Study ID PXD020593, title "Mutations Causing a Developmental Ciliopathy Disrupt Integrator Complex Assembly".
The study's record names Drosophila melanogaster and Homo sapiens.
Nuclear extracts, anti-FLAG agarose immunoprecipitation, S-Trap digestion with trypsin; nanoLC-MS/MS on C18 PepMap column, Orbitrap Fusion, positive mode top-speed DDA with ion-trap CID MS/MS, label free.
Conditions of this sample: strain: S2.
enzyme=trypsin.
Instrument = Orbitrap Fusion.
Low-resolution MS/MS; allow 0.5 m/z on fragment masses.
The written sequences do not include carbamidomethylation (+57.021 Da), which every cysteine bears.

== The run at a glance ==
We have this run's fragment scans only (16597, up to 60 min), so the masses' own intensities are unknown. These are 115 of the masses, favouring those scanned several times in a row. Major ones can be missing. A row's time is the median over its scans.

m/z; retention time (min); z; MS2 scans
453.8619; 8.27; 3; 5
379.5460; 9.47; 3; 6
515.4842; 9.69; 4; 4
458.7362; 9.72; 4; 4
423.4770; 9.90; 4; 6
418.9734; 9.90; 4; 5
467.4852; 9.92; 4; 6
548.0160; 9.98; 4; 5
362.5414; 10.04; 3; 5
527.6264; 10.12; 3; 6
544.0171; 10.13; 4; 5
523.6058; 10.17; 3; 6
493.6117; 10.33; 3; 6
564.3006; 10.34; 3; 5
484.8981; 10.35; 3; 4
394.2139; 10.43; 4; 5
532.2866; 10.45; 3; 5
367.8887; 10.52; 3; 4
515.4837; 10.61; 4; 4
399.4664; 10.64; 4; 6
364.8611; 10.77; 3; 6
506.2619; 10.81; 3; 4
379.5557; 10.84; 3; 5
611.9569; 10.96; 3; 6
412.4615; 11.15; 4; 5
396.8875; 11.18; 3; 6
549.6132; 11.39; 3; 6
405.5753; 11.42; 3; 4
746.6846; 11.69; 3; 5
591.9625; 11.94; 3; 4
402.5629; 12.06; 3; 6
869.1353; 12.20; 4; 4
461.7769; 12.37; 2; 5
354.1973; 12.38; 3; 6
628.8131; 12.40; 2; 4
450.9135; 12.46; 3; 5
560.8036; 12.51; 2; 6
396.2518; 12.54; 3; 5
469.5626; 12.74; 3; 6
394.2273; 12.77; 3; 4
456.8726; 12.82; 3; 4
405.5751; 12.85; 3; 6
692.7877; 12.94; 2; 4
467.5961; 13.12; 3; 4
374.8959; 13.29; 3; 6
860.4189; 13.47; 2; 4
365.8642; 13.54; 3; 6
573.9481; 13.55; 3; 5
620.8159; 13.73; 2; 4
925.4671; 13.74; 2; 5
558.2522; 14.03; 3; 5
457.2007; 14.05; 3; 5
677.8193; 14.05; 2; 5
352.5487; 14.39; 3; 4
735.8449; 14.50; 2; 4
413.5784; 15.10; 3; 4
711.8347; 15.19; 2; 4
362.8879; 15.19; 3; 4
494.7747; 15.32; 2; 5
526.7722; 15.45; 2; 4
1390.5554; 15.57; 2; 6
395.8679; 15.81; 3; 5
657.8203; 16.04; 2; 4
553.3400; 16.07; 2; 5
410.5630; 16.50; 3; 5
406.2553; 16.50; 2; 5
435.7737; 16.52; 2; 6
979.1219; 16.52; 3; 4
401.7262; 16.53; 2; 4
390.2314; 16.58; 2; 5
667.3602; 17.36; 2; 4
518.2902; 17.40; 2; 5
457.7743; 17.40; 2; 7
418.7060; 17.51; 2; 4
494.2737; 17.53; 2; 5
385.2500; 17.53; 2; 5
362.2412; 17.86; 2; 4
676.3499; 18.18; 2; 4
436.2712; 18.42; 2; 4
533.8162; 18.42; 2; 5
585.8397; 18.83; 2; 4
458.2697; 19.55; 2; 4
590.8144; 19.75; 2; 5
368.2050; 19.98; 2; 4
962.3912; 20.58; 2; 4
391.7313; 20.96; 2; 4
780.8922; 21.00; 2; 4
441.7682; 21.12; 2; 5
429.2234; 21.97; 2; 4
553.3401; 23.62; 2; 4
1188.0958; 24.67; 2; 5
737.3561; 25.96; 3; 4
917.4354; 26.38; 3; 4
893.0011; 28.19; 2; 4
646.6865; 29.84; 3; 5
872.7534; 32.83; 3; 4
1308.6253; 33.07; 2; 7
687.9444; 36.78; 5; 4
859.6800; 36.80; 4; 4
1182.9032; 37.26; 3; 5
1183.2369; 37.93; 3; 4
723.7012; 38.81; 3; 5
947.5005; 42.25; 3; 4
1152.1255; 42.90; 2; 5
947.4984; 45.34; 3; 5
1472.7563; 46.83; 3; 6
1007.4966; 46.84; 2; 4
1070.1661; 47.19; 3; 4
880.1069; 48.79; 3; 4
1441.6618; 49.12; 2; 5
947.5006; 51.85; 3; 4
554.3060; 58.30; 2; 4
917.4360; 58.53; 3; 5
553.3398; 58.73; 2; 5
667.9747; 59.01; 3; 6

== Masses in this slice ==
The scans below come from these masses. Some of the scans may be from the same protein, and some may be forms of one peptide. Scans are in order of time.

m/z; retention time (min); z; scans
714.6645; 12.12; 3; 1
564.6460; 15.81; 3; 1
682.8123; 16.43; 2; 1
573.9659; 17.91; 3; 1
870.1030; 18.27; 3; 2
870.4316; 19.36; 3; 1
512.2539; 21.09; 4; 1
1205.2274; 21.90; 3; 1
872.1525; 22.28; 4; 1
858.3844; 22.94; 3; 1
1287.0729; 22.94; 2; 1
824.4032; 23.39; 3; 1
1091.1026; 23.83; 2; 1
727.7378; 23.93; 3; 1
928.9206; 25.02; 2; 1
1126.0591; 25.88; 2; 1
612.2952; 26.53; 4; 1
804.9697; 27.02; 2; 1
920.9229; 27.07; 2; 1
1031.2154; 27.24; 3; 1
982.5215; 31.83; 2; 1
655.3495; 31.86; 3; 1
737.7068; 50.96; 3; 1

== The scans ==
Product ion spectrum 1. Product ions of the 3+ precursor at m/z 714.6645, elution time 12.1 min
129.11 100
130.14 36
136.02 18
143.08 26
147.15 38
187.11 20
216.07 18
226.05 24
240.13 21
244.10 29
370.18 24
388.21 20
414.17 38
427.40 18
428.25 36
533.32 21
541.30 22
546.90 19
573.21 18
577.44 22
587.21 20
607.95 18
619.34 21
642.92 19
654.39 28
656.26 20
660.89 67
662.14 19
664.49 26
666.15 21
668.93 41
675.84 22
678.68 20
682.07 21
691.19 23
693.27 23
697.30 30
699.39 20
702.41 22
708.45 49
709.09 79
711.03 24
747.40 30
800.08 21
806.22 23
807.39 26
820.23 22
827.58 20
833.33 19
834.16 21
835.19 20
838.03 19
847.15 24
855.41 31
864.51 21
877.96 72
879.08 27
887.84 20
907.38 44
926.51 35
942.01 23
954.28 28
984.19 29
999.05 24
Matched peaks:
129.11  y1-H2O
136.02  imm. Y
147.15  y1
370.18  b4-H2O
388.21  b4
414.17  y4
577.44  y5
587.21  b6-NH3
619.34  y11^2+
668.93  y12^2+
691.19  b7 or y6
806.22  b8
820.23  y7
877.96  y16^2+
907.38  y8
942.01  b18^2+ or y17^2+
Best match: GSDKSESDVSDKSENYPGLK - 99%

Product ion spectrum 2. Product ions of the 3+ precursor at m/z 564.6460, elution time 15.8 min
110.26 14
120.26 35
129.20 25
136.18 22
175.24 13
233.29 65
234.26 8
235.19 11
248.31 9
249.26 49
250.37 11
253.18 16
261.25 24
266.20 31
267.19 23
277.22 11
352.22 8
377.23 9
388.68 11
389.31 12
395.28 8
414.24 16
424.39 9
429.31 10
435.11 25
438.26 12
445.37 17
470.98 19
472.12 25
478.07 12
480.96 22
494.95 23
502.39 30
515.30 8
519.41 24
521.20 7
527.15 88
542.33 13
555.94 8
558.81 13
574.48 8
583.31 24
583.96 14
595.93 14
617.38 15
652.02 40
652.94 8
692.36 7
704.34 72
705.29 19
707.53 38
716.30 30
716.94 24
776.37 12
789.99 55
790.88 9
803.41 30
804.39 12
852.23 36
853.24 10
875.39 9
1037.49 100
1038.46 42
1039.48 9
Matched peaks:
261.25  b2
389.31  y3 or y10^3+
445.37  b7^2+
470.98  y8^2+
478.07  y12^3+
494.95  b8^2+
502.39  y4
519.41  y9^2+
527.15  b4 or y13^3+
558.81  precursor-H2O^3+
574.48  y10-H2O^2+
583.31  y10^2+
595.93  b10^2+
617.38  y5
652.02  y11^2+
704.34  y6
705.29  y6 M+1
707.53  y12-H2O^2+
716.30  y12^2+
789.99  y13^2+
803.41  y7
804.39  y7 M+1
1037.49  y9
1038.46  y9 M+1
Best match: IFEHKPHVSN(deam)IITR - 99%

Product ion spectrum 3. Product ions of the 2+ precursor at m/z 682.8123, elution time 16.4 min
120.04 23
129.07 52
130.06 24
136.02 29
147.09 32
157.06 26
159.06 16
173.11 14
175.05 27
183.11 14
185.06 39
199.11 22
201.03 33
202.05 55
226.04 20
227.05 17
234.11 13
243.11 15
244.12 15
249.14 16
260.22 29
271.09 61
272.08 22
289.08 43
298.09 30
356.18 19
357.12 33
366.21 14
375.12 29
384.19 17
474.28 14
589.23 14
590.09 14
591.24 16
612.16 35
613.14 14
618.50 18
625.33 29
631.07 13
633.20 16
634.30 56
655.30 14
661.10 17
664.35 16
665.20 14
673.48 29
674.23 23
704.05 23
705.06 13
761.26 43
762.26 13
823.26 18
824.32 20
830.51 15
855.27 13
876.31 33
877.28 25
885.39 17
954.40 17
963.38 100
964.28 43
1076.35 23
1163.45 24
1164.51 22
Matched peaks:
129.07  y1-H2O
147.09  y1
185.06  b2-NH3
202.05  b2
243.11  y2-NH3
260.22  y2
271.09  b3-H2O
289.08  b3
375.12  y3
384.19  b4-H2O
474.28  y4
589.23  y5
633.20  a7
661.10  b7
761.26  y7
762.26  y7 M+1
876.31  y8
963.38  y9
964.28  y9 M+1
1076.35  y10
1163.45  y11
1164.51  y11 M+1
Best match: SNSLSDGDDVDLK - 99%

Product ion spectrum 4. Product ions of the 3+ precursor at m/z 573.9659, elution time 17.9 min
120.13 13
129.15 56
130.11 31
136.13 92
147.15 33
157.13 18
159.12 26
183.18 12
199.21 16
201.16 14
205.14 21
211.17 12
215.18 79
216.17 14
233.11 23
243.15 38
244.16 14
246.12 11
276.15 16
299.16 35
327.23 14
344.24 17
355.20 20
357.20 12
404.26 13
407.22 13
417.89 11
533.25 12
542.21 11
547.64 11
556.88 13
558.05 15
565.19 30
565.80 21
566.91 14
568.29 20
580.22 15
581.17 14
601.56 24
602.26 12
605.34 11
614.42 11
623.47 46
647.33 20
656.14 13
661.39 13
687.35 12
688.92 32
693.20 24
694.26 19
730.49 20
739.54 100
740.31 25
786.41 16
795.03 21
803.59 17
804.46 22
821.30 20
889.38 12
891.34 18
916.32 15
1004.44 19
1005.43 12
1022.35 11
Matched peaks:
129.15  y1-H2O
147.15  y1
215.18  a2
243.15  b2
276.15  y2
344.24  b3
404.26  y3
568.29  precursor-H2O^3+
601.56  b10^2+
623.47  y10^2+
647.33  y5
688.92  y11^2+
739.54  y12^2+
889.38  y7
1004.44  y8
1005.43  y8 M+1
Best match: LETMLQDLEKDKEK - 99%

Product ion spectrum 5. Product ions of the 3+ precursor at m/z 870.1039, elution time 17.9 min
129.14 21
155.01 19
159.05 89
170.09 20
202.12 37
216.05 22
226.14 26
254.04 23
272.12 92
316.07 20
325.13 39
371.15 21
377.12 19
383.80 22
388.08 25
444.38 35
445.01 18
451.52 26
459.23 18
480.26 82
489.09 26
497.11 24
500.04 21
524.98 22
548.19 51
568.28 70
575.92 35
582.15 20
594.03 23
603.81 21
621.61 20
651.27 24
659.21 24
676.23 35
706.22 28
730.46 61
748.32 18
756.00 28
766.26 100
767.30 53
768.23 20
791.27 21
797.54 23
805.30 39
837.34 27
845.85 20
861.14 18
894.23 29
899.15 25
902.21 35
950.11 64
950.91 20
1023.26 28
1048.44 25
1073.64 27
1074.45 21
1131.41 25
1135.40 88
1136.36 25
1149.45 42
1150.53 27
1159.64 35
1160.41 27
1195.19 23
Matched peaks:
383.80  y7^2+
489.09  b10^2+
497.11  y4
568.28  y18^3+ or y11^2+
603.81  y12^2+
651.27  y6-H2O
706.22  b7
730.46  y15^2+
748.32  y24^3+ or y7-H2O
766.26  y7
767.30  y7 M+1
805.30  b8
837.34  y8
902.21  y19^2+
1048.44  b11
1131.41  b12-H2O
1135.40  y11
1136.36  y11 M+1
1149.45  b12
1150.53  b12 M+1
Best match: HNNGGLLVTAATPGVAPNSAPGDANHR - 90%

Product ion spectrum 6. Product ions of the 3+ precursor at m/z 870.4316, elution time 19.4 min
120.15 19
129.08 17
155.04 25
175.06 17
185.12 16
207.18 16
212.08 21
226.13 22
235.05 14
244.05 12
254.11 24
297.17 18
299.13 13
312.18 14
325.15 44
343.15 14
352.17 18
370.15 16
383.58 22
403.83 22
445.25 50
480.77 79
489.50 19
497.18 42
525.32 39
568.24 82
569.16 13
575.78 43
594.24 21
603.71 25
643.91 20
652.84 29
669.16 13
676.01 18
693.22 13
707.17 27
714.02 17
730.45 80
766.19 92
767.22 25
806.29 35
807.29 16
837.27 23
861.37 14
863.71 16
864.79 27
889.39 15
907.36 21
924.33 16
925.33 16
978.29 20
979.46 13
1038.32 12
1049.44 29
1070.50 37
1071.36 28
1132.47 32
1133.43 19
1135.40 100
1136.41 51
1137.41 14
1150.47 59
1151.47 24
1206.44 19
Against scan 5, this peptide measures about 0.98 Da heavier. The peaks in common include scan 5's y4, y7, y7^2+, y8, y11, y12^2+ and y15^2+.
Matched peaks:
175.06  y1
312.18  y2
383.58  y7^2+
403.83  b8^2+
497.18  y4
525.32  b11^2+
568.24  y18^3+ or y11^2+
575.78  b12^2+
594.24  b6
603.71  y12^2+
643.91  b14-H2O^2+
652.84  b14^2+
669.16  y6
693.22  b15-H2O^2+
707.17  b7
730.45  y15^2+
766.19  y7
767.22  y7 M+1
806.29  b8
807.29  b8 M+1
837.27  y8
889.39  b9-H2O
907.36  b9
924.33  y9
978.29  b10
979.46  b10 M+1
1038.32  y10
1049.44  b11
1132.47  b12-H2O
1135.40  y11
1136.41  y11 M+1
1150.47  b12
1151.47  b12 M+1
1206.44  y12
Best match: HNN(deam)GGLLVTAATPGVAPNSAPGDANHR - 80%; else HN(deam)NGGLLVTAATPGVAPNSAPGDANHR - 10%
Too few site-determining ions to place the modification firmly.

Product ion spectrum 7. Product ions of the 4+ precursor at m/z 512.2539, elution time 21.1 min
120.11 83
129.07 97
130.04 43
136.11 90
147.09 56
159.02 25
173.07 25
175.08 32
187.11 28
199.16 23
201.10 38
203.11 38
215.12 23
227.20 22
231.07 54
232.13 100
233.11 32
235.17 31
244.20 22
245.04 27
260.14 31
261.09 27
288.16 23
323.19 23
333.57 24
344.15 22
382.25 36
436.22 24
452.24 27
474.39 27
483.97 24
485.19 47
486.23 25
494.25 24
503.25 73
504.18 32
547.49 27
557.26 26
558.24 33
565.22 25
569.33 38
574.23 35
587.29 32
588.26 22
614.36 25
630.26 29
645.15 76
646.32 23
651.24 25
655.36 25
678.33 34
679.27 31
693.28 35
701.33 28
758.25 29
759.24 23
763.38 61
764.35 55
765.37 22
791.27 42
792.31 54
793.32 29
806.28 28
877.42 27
Matched peaks:
120.11  imm. F
129.07  y1-H2O
147.09  y1
323.19  y5^2+
436.22  y7^2+
485.19  y4
558.24  y9^2+
614.36  b5-H2O
645.15  y5
646.32  y5 M+1
701.33  b12^2+
758.25  y6
Best match: IFKQDEGIDELLCSHNK - 99%

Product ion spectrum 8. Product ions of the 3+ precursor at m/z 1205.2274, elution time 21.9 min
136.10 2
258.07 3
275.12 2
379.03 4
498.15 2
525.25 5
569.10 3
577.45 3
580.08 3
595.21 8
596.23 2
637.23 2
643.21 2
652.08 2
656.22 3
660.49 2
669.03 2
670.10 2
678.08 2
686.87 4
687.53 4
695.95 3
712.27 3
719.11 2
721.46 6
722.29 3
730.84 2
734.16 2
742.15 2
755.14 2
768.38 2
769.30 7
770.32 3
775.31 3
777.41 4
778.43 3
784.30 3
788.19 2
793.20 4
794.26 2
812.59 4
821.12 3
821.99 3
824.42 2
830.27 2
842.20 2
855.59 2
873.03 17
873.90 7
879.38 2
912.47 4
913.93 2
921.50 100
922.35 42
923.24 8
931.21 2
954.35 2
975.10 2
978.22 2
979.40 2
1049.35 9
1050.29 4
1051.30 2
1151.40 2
Matched peaks:
136.10  imm. Y
258.07  y2-NH3
525.25  y10^2+
569.10  y4
656.22  y5
784.30  y7
824.42  y16^2+
830.27  b16^2+
873.03  y17^2+
921.50  y18^2+
1049.35  y10
1050.29  y10 M+1
Best match: STNDSQHSTQSQASLSLPPPSSEPTPPAGASYMQK - 90%

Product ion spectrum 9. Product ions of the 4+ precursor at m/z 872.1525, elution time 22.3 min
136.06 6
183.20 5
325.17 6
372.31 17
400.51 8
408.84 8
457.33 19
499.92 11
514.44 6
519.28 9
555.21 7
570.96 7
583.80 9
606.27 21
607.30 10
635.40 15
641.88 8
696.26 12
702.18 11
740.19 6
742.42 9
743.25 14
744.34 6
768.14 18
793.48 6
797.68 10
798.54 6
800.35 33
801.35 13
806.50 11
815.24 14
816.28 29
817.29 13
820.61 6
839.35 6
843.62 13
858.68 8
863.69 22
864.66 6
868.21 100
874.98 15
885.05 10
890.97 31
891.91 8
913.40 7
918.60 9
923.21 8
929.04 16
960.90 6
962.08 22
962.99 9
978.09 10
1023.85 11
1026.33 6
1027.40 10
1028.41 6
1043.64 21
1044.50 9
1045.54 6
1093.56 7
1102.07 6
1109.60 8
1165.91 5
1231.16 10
Matched peaks:
136.06  imm. Y
372.31  y7^2+
408.84  b7^2+
457.33  b8^2+ or y9^2+
514.44  y10^2+
555.21  b5
570.96  b10^2+
583.80  y16^3+
635.40  b11^2+
641.88  y18^3+
696.26  y19^3+
702.18  b6
742.42  y14^2+
743.25  y7
744.34  y7 M+1
800.35  y8
801.35  y8 M+1
806.50  y15^2+
816.28  b7
817.29  b7 M+1
874.98  y16^2+
890.97  y24^3+
918.60  y17^2+
929.04  b16-H2O^2+ or y25^3+
962.08  y18^2+
978.09  y26^3+
1026.33  b9
1027.40  y10
1028.41  y10 M+1
1043.64  y19^2+
1102.07  b19^2+
1165.91  b20^2+
Best match: DNSTHFNPINEMYSSHQSIQQNLGH(ox)SSLGAR - 75%

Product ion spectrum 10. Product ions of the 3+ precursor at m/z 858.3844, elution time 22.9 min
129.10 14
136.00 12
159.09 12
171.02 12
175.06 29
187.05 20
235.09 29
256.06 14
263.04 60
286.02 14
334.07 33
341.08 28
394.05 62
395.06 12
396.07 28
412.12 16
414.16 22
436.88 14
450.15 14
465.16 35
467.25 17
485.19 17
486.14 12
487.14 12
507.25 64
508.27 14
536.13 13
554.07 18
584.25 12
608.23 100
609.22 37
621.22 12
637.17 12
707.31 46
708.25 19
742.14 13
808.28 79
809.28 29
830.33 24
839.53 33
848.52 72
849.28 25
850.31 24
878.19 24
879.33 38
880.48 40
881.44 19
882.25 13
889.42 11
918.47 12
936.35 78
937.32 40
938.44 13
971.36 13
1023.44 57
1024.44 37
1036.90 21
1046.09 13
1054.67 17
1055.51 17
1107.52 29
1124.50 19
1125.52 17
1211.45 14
Matched peaks:
175.06  y1
235.09  a2
263.04  b2
394.05  b3
395.06  b3 M+1
450.15  y3
465.16  b4
507.25  y4
508.27  y4 M+1
608.23  y5
609.22  y5 M+1
707.31  y6
708.25  y6 M+1
808.28  y7
809.28  y7 M+1
848.52  y18^2+
878.19  b9
879.33  y8
918.47  y20-H2O^2+ or y9-H2O
936.35  y9
937.32  y9 M+1
971.36  y21^2+
1023.44  y10
1024.44  y10 M+1
1046.09  y23-H2O^2+
1107.52  y11-NH3
1124.50  y11
1211.45  y12
Best match: MMMAPASSAPGADGSSTSGATVTGFQR - 99%

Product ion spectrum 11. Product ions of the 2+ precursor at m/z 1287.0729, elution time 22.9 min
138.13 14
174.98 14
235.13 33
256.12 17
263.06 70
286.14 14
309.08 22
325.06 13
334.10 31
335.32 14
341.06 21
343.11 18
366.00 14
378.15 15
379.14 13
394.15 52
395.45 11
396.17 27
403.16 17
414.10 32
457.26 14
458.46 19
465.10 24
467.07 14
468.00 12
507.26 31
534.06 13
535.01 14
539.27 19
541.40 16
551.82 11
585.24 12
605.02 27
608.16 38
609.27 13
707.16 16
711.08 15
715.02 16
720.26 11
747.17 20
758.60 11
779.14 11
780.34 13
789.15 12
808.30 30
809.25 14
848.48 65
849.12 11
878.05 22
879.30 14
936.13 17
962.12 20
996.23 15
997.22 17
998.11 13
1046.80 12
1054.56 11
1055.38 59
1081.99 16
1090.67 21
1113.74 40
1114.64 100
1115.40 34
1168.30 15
The same neutral mass as scan 10, in a different charge state and at about the same time. Recurring here: that scan's b3, b4, y1, y4, y5, y6, y7 and y18^2+.
Matched peaks:
174.98  y1
235.13  a2
263.06  b2
286.14  y2-NH3
366.00  a3
394.15  b3
465.10  b4
507.26  y4
534.06  a5
608.16  y5
609.27  y5 M+1
707.16  y6
720.26  b7
779.14  a8
789.15  b8-H2O
808.30  y7
809.25  y7 M+1
848.48  y18^2+
1055.38  y23^2+
1090.67  y24^2+
Best match: MMMAPASSAPGADGSSTSGATVTGFQR - 90%

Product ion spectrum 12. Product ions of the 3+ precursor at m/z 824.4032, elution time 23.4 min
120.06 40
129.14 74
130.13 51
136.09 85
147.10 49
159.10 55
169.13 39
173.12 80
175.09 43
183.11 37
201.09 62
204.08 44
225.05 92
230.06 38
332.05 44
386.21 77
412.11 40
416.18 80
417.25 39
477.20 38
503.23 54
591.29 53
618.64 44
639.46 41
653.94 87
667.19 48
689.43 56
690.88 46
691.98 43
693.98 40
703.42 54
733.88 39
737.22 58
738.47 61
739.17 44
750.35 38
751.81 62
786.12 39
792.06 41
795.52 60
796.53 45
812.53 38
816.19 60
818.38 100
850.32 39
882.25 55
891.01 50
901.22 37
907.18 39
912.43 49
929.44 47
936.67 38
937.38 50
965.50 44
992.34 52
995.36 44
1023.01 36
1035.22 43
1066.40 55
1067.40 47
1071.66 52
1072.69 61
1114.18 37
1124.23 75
Matched peaks:
120.06  imm. F
136.09  imm. Y
147.10  y1
225.05  b2
386.21  y4
477.20  b4
618.64  y12^2+ or b11^2+
653.94  b12^2+
703.42  b13^2+
795.52  b15^2+ or y22^3+
818.38  precursor-H2O^3+
882.25  y8
995.36  y9
1066.40  y10
1067.40  y10 M+1
1124.23  y21^2+
Best match: SHHDSKPYGPEAVALDFSFPAAK - 90%

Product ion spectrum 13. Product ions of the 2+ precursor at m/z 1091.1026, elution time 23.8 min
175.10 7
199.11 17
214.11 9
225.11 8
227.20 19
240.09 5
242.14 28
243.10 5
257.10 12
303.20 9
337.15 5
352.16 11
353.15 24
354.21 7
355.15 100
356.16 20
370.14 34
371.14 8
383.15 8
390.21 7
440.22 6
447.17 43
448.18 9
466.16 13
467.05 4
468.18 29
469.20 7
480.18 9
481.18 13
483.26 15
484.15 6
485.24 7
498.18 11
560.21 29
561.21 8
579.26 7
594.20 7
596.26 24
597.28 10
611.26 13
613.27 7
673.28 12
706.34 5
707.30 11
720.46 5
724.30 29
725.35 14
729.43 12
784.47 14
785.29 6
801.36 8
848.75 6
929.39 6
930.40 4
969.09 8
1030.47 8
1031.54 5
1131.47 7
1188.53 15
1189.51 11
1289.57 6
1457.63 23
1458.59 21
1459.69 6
Matched peaks:
175.10  y1
199.11  a2
227.20  b2
303.20  y3
337.15  b3-H2O
355.15  b3
356.16  b3 M+1
390.21  y4
440.22  a4
447.17  y5
448.18  y5 M+1
468.18  b4
469.20  b4 M+1
560.21  y6
561.21  y6 M+1
579.26  b5-NH3
596.26  b5
597.28  b5 M+1
673.28  y7
706.34  b6-H2O
707.30  b6-NH3
720.46  y15-H2O^2+
724.30  b6
725.35  b6 M+1
729.43  y15^2+
784.47  y16-H2O^2+ or y8-NH3
801.36  y8
929.39  y9
930.40  y9 M+1
969.09  y19-H2O^2+
1030.47  y10
1031.54  y10 M+1
1131.47  y11
1188.53  y12
1189.51  y12 M+1
1289.57  y13
1457.63  y15
1458.59  y15 M+1
Best match: IIQLQQPATGTTQQIIGSGAR - 99%

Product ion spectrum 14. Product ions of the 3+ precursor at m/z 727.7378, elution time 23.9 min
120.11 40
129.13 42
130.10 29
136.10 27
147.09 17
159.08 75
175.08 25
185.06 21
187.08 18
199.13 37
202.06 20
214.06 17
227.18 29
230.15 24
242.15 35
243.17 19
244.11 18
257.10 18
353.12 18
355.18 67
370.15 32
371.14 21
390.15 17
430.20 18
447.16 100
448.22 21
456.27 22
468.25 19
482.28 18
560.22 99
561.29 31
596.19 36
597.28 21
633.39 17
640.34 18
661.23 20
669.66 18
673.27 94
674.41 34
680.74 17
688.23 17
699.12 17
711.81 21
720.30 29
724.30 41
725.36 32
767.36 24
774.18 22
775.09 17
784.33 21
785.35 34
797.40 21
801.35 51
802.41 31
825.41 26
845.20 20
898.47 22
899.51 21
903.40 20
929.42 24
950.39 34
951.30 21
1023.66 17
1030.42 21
The same neutral mass as scan 13, in a different charge state and at about the same time. Recurring here: that scan's y1, y4, y5, y6, y7, y8, y9 and y10.
Matched peaks:
175.08  y1
199.13  a2
227.18  b2
355.18  b3
390.15  y4
447.16  y5
448.22  y5 M+1
468.25  b4
560.22  y6
561.29  y6 M+1
596.19  b5
673.27  y7
674.41  y7 M+1
680.74  y14^2+
724.30  b6
784.33  y8-NH3 or y16-H2O^2+
801.35  y8
802.41  y8 M+1
929.42  y9
1030.42  y10
Best match: IIQLQQPATGTTQQIIGSGAR - 99%

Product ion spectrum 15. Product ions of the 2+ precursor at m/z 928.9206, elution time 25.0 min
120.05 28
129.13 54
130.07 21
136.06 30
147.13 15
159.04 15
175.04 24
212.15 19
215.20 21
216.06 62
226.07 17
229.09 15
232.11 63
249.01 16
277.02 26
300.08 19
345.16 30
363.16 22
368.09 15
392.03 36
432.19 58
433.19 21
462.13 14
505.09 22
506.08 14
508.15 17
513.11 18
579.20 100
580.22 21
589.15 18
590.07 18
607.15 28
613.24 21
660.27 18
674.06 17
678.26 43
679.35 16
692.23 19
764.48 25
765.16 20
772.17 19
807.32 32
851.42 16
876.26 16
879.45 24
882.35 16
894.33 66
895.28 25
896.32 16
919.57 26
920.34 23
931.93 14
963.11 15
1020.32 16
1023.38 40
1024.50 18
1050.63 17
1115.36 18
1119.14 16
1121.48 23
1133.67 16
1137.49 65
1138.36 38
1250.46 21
Matched peaks:
120.05  imm. F
175.04  y1
216.06  b2
232.11  y2
345.16  y3
363.16  b3
432.19  y4
433.19  y4 M+1
579.20  y5
580.22  y5 M+1
589.15  b5-H2O
607.15  b5
660.27  y6-H2O
678.26  y6
679.35  y6 M+1
692.23  a6
807.32  y7
894.33  y8
895.28  y8 M+1
1023.38  y9
1024.50  y9 M+1
1137.49  y10
1138.36  y10 M+1
1250.46  y11 or a11
Best match: SQM(ox)EDLNESEVFSLGR - 99%

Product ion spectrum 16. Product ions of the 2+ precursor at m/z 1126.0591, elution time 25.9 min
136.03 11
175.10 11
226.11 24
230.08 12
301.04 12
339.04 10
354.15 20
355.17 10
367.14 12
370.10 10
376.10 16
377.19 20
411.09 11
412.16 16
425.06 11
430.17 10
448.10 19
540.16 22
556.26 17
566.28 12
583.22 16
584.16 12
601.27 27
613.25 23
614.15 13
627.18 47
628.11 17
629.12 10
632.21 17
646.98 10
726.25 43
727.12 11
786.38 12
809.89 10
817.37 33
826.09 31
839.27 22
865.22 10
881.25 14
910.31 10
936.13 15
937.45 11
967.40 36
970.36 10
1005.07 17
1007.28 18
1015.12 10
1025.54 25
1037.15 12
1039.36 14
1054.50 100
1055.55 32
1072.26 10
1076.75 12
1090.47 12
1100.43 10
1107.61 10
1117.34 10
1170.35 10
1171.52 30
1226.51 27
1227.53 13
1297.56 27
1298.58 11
Matched peaks:
175.10  y1
412.16  b5-H2O
430.17  b5
540.16  y4
583.22  b7-H2O
601.27  b7
627.18  y5
628.11  y5 M+1
726.25  y6
727.12  y6 M+1
826.09  y16^2+
839.27  y7
910.31  y8
967.40  y9
1025.54  b11
1054.50  y10
1055.55  y10 M+1
1226.51  y12
1227.53  y12 M+1
1297.56  y13
1298.58  y13 M+1
Best match: VTTGAGNPQQATASGALVSSFMR - 99%

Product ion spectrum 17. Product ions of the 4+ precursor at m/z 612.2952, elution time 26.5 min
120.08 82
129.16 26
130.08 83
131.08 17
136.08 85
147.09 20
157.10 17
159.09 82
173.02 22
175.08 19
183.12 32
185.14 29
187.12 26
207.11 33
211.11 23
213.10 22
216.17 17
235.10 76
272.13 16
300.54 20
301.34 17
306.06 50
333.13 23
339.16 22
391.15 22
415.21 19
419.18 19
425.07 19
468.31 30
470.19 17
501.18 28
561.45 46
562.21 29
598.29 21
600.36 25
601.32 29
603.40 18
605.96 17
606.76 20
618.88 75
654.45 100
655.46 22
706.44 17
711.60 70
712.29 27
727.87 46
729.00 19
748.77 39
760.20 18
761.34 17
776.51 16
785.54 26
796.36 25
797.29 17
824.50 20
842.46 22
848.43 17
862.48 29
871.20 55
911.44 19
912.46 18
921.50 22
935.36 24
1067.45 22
Matched peaks:
120.08  imm. F
129.16  y1-H2O
136.08  imm. Y
147.09  y1
159.09  imm. W
207.11  a2
235.10  b2
306.06  b3
333.13  y3
419.18  b4
468.31  y8^2+
470.19  y4
561.45  b10-H2O^2+ or y9^2+
598.29  y5
605.96  b11^2+
618.88  y10^2+
654.45  y11^2+
706.44  b6
711.60  y6
727.87  y12^2+
842.46  y14^2+
848.43  y7
871.20  y15^2+
921.50  y16^2+
935.36  y8
Best match: YAAIWTGDNFADWSHLQHSVK - 99%

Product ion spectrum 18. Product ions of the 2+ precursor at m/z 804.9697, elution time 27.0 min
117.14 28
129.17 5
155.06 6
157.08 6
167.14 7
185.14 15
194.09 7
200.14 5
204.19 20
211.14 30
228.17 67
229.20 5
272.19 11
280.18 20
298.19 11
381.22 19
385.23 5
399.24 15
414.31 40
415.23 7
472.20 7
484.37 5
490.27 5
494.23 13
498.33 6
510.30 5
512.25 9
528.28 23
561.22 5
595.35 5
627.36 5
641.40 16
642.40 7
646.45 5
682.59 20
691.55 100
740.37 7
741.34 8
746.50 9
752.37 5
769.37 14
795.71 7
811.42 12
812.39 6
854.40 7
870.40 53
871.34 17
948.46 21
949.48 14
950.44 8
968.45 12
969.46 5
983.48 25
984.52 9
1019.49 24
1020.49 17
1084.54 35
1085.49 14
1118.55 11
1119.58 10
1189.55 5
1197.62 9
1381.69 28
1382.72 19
Matched peaks:
129.17  y1-H2O
200.14  a2
204.19  y2
211.14  b2-NH3
228.17  b2
385.23  y7^2+
414.31  y4
415.23  y4 M+1
510.30  y5-H2O
528.28  y5
641.40  y6
642.40  y6 M+1
682.59  y13-H2O^2+
691.55  y13^2+
746.50  y14-H2O^2+
752.37  y7-NH3
769.37  y7
870.40  y8
871.34  y8 M+1
968.45  b9
969.46  b9 M+1
983.48  y9
984.52  y9 M+1
1084.54  y10
1085.49  y10 M+1
1197.62  y11
1381.69  y13
1382.72  y13 M+1
Best match: VQPSLTITQLNPIGK - 99%

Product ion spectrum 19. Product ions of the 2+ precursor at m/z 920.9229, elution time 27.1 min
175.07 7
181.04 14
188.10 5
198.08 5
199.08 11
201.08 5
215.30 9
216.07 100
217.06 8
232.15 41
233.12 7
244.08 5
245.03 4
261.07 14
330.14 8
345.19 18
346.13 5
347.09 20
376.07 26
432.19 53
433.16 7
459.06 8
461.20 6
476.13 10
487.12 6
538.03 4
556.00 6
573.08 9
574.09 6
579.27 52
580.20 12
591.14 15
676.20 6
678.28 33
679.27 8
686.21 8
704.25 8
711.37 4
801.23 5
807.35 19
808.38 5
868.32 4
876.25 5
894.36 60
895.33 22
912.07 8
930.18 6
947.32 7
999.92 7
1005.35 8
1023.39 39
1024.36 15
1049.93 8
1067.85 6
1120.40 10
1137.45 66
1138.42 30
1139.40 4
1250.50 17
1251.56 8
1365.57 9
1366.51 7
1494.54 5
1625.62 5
Against scan 15, the neutral mass is about 16.00 Da lighter. The peaks in common include scan 15's y3, y4, y5, y6, y7, y8, y9 and y10. Shifted by that mass: scan 15's b3 to 347.09, b5 to 591.14.
Matched peaks:
175.07  y1
188.10  a2
198.08  b2-H2O
199.08  b2-NH3
216.07  b2
232.15  y2
330.14  b3-NH3
345.19  y3
347.09  b3
432.19  y4
433.16  y4 M+1
459.06  b4-NH3
476.13  b4
573.08  b5-H2O
579.27  y5
580.20  y5 M+1
591.14  b5
676.20  a6
678.28  y6
679.27  y6 M+1
686.21  b6-H2O
704.25  b6
801.23  b7-NH3
807.35  y7
808.38  y7 M+1
868.32  y15-H2O^2+
894.36  y8
895.33  y8 M+1
912.07  precursor-H2O^2+
930.18  b8-NH3
947.32  b8
1005.35  y9-H2O
1023.39  y9
1024.36  y9 M+1
1120.40  y10-NH3
1137.45  y10
1138.42  y10 M+1
1250.50  y11
1251.56  y11 M+1
1365.57  y12
1366.51  y12 M+1
1494.54  y13
1625.62  y14
Best match: SQMEDLNESEVFSLGR - 99%

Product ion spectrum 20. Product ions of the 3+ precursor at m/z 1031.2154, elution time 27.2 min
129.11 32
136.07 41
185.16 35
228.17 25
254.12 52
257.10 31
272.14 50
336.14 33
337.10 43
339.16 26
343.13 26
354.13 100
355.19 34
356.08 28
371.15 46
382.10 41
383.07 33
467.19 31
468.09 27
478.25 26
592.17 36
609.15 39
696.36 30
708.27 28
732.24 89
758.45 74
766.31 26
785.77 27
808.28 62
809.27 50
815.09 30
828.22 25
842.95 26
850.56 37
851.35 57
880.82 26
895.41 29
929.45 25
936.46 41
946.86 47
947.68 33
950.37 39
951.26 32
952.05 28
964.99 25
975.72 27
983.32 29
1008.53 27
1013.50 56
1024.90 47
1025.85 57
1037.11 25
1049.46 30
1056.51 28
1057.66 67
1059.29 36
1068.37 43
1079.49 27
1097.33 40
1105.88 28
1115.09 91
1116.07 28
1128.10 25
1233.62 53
Matched peaks:
272.14  b3
343.13  a4
371.15  b4
696.36  a7
732.24  b15^2+
758.45  y13^2+
808.28  y7
815.09  y14^2+
850.56  y15^2+
936.46  y8
1049.46  y9
1233.62  y23^2+
Best match: ASIVQQPDGQSPIAAIPQLQIQPSPQHSR - 90%

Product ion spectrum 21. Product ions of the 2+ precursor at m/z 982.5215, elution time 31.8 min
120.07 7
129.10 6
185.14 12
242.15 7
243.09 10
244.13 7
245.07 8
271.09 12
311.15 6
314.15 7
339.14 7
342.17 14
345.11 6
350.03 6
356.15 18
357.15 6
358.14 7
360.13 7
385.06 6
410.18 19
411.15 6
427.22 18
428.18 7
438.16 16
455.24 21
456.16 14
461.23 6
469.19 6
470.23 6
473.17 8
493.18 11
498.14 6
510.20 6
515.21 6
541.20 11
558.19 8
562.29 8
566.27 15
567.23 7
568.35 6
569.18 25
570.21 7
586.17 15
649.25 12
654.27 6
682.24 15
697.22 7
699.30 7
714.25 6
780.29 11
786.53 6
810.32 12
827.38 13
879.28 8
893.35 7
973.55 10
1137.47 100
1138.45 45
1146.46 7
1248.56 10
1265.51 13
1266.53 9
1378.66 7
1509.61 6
Matched peaks:
120.07  imm. F
129.10  y1-H2O
185.14  b2
242.15  b3
271.09  y3-H2O
339.14  b4-NH3
342.17  y4-H2O
356.15  b4
357.15  b4 M+1
360.13  y4
427.22  a5
438.16  b5-NH3
455.24  b5
461.23  y5
558.19  a6
562.29  y6
569.18  b6-NH3
570.21  b6-NH3 M+1
586.17  b6
649.25  y7
682.24  b7-NH3
699.30  b7
780.29  y8
810.32  b8-NH3
827.38  b8
893.35  y9
973.55  precursor-H2O^2+
1137.47  y11
1138.45  y11 M+1
1248.56  y12-NH3
1265.51  y12
1266.53  y12 M+1
1378.66  y13
1509.61  y14
Best match: LAGNVMLQPFLMSTTAAAK - 99%

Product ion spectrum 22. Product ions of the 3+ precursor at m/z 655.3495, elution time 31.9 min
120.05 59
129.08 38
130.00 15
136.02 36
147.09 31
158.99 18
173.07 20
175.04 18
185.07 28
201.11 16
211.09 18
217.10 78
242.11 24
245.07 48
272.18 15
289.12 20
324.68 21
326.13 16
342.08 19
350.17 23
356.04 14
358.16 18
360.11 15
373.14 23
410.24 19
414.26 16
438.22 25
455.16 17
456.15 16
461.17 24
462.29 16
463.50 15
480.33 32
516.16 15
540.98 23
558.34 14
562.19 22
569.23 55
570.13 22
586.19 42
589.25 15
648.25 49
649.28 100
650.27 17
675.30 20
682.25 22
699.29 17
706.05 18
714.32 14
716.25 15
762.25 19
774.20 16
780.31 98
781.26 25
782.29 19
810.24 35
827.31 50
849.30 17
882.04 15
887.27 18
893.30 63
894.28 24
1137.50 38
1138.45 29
Same neutral mass as scan 21, in a different charge state and at about the same time. The peaks in common include that scan's b8, y4, y5, y6, y7, y8, y9 and y11.
Matched peaks:
120.05  imm. F
129.08  y1-H2O
147.09  y1
185.07  b2
242.11  b3
289.12  y3
356.04  b4
360.11  y4
438.22  y9-H2O^2+ or b5-NH3
455.16  b5
461.17  y5
562.19  y6
569.23  y11^2+
586.19  b6
649.28  y7
650.27  y7 M+1
682.25  b7-NH3
699.29  b7
780.31  y8
781.26  y8 M+1
827.31  b8
893.30  y9
894.28  y9 M+1
1137.50  y11
1138.45  y11 M+1
Best match: LAGNVMLQPFLMSTTAAAK - 99%

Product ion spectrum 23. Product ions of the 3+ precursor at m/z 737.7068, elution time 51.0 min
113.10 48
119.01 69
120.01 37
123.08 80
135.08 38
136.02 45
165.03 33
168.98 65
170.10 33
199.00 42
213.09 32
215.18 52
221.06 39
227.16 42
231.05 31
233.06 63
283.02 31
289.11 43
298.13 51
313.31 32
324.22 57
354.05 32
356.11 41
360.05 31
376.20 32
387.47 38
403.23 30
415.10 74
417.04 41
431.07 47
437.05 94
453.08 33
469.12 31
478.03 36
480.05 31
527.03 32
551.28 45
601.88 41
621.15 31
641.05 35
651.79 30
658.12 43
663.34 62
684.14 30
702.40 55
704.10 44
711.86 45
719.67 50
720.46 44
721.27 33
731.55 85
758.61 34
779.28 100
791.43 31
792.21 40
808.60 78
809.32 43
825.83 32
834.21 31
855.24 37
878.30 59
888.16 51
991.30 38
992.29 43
Matched peaks: none made
Best match: unidentified

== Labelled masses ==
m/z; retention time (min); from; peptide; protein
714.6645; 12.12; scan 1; GSDKSESDVSDKSENYPGLK; Yeti
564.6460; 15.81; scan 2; IFEHKPHVSN(deam)IITR; Sap130
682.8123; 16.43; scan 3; SNSLSDGDDVDLK; Taf11
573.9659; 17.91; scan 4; LETMLQDLEKDKEK; Sap130
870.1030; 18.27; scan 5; HNNGGLLVTAATPGVAPNSAPGDANHR; Sap130
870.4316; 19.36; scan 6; HNN(deam)GGLLVTAATPGVAPNSAPGDANHR (site uncertain); Sap130
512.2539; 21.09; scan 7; IFKQDEGIDELLCSHNK; Yeti
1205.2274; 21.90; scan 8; STNDSQHSTQSQASLSLPPPSSEPTPPAGASYMQK; Sap130
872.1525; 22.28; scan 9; DNSTHFNPINEMYSSHQSIQQNLGH(ox)SSLGAR (uncertain); Sap130, if the peptide is right
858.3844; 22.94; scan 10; MMMAPASSAPGADGSSTSGATVTGFQR; Sap130
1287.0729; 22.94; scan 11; MMMAPASSAPGADGSSTSGATVTGFQR; Sap130
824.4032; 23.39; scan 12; SHHDSKPYGPEAVALDFSFPAAK; GCS2alpha
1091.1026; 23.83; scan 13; IIQLQQPATGTTQQIIGSGAR; Sap130
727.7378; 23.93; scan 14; IIQLQQPATGTTQQIIGSGAR; Sap130
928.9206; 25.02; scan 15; SQM(ox)EDLNESEVFSLGR; Sap130
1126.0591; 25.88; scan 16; VTTGAGNPQQATASGALVSSFMR; Sap130
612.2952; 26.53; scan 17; YAAIWTGDNFADWSHLQHSVK; GCS2alpha
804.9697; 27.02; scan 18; VQPSLTITQLNPIGK; Sap130
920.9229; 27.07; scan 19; SQMEDLNESEVFSLGR; Sap130
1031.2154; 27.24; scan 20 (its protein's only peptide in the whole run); ASIVQQPDGQSPIAAIPQLQIQPSPQHSR; yki (rests on one peptide)
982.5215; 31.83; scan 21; LAGNVMLQPFLMSTTAAAK; Sap130
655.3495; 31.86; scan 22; LAGNVMLQPFLMSTTAAAK; Sap130
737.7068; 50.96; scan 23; unknown; -

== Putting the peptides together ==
- Scans 1 and 7: 2 peptides of Craniofacial development protein 1 (Yeti, Q8SXI2). These scans cover residues 27-46 and 192-208 of its 241 residues.
- Scans 2, 4, 5, 6, 8, 10, 11, 13, 14, 15, 16, 18, 19, 21 and 22: 10 peptides of Sin3A-associated protein 130, isoform A (Sap130, Q9XZ09). These scans cover residues 427-466, 479-493, 580-606, 739-761, 986-1047, 1129-1158 and 1193-1206 of its 1219 residues. Scan 9 may belong here too.
- Scans 12 and 17: 2 peptides of Glucosidase II subunit alpha (GCS2alpha, Q7KMM4). These scans cover residues 212-234 and 588-608 of its 924 residues.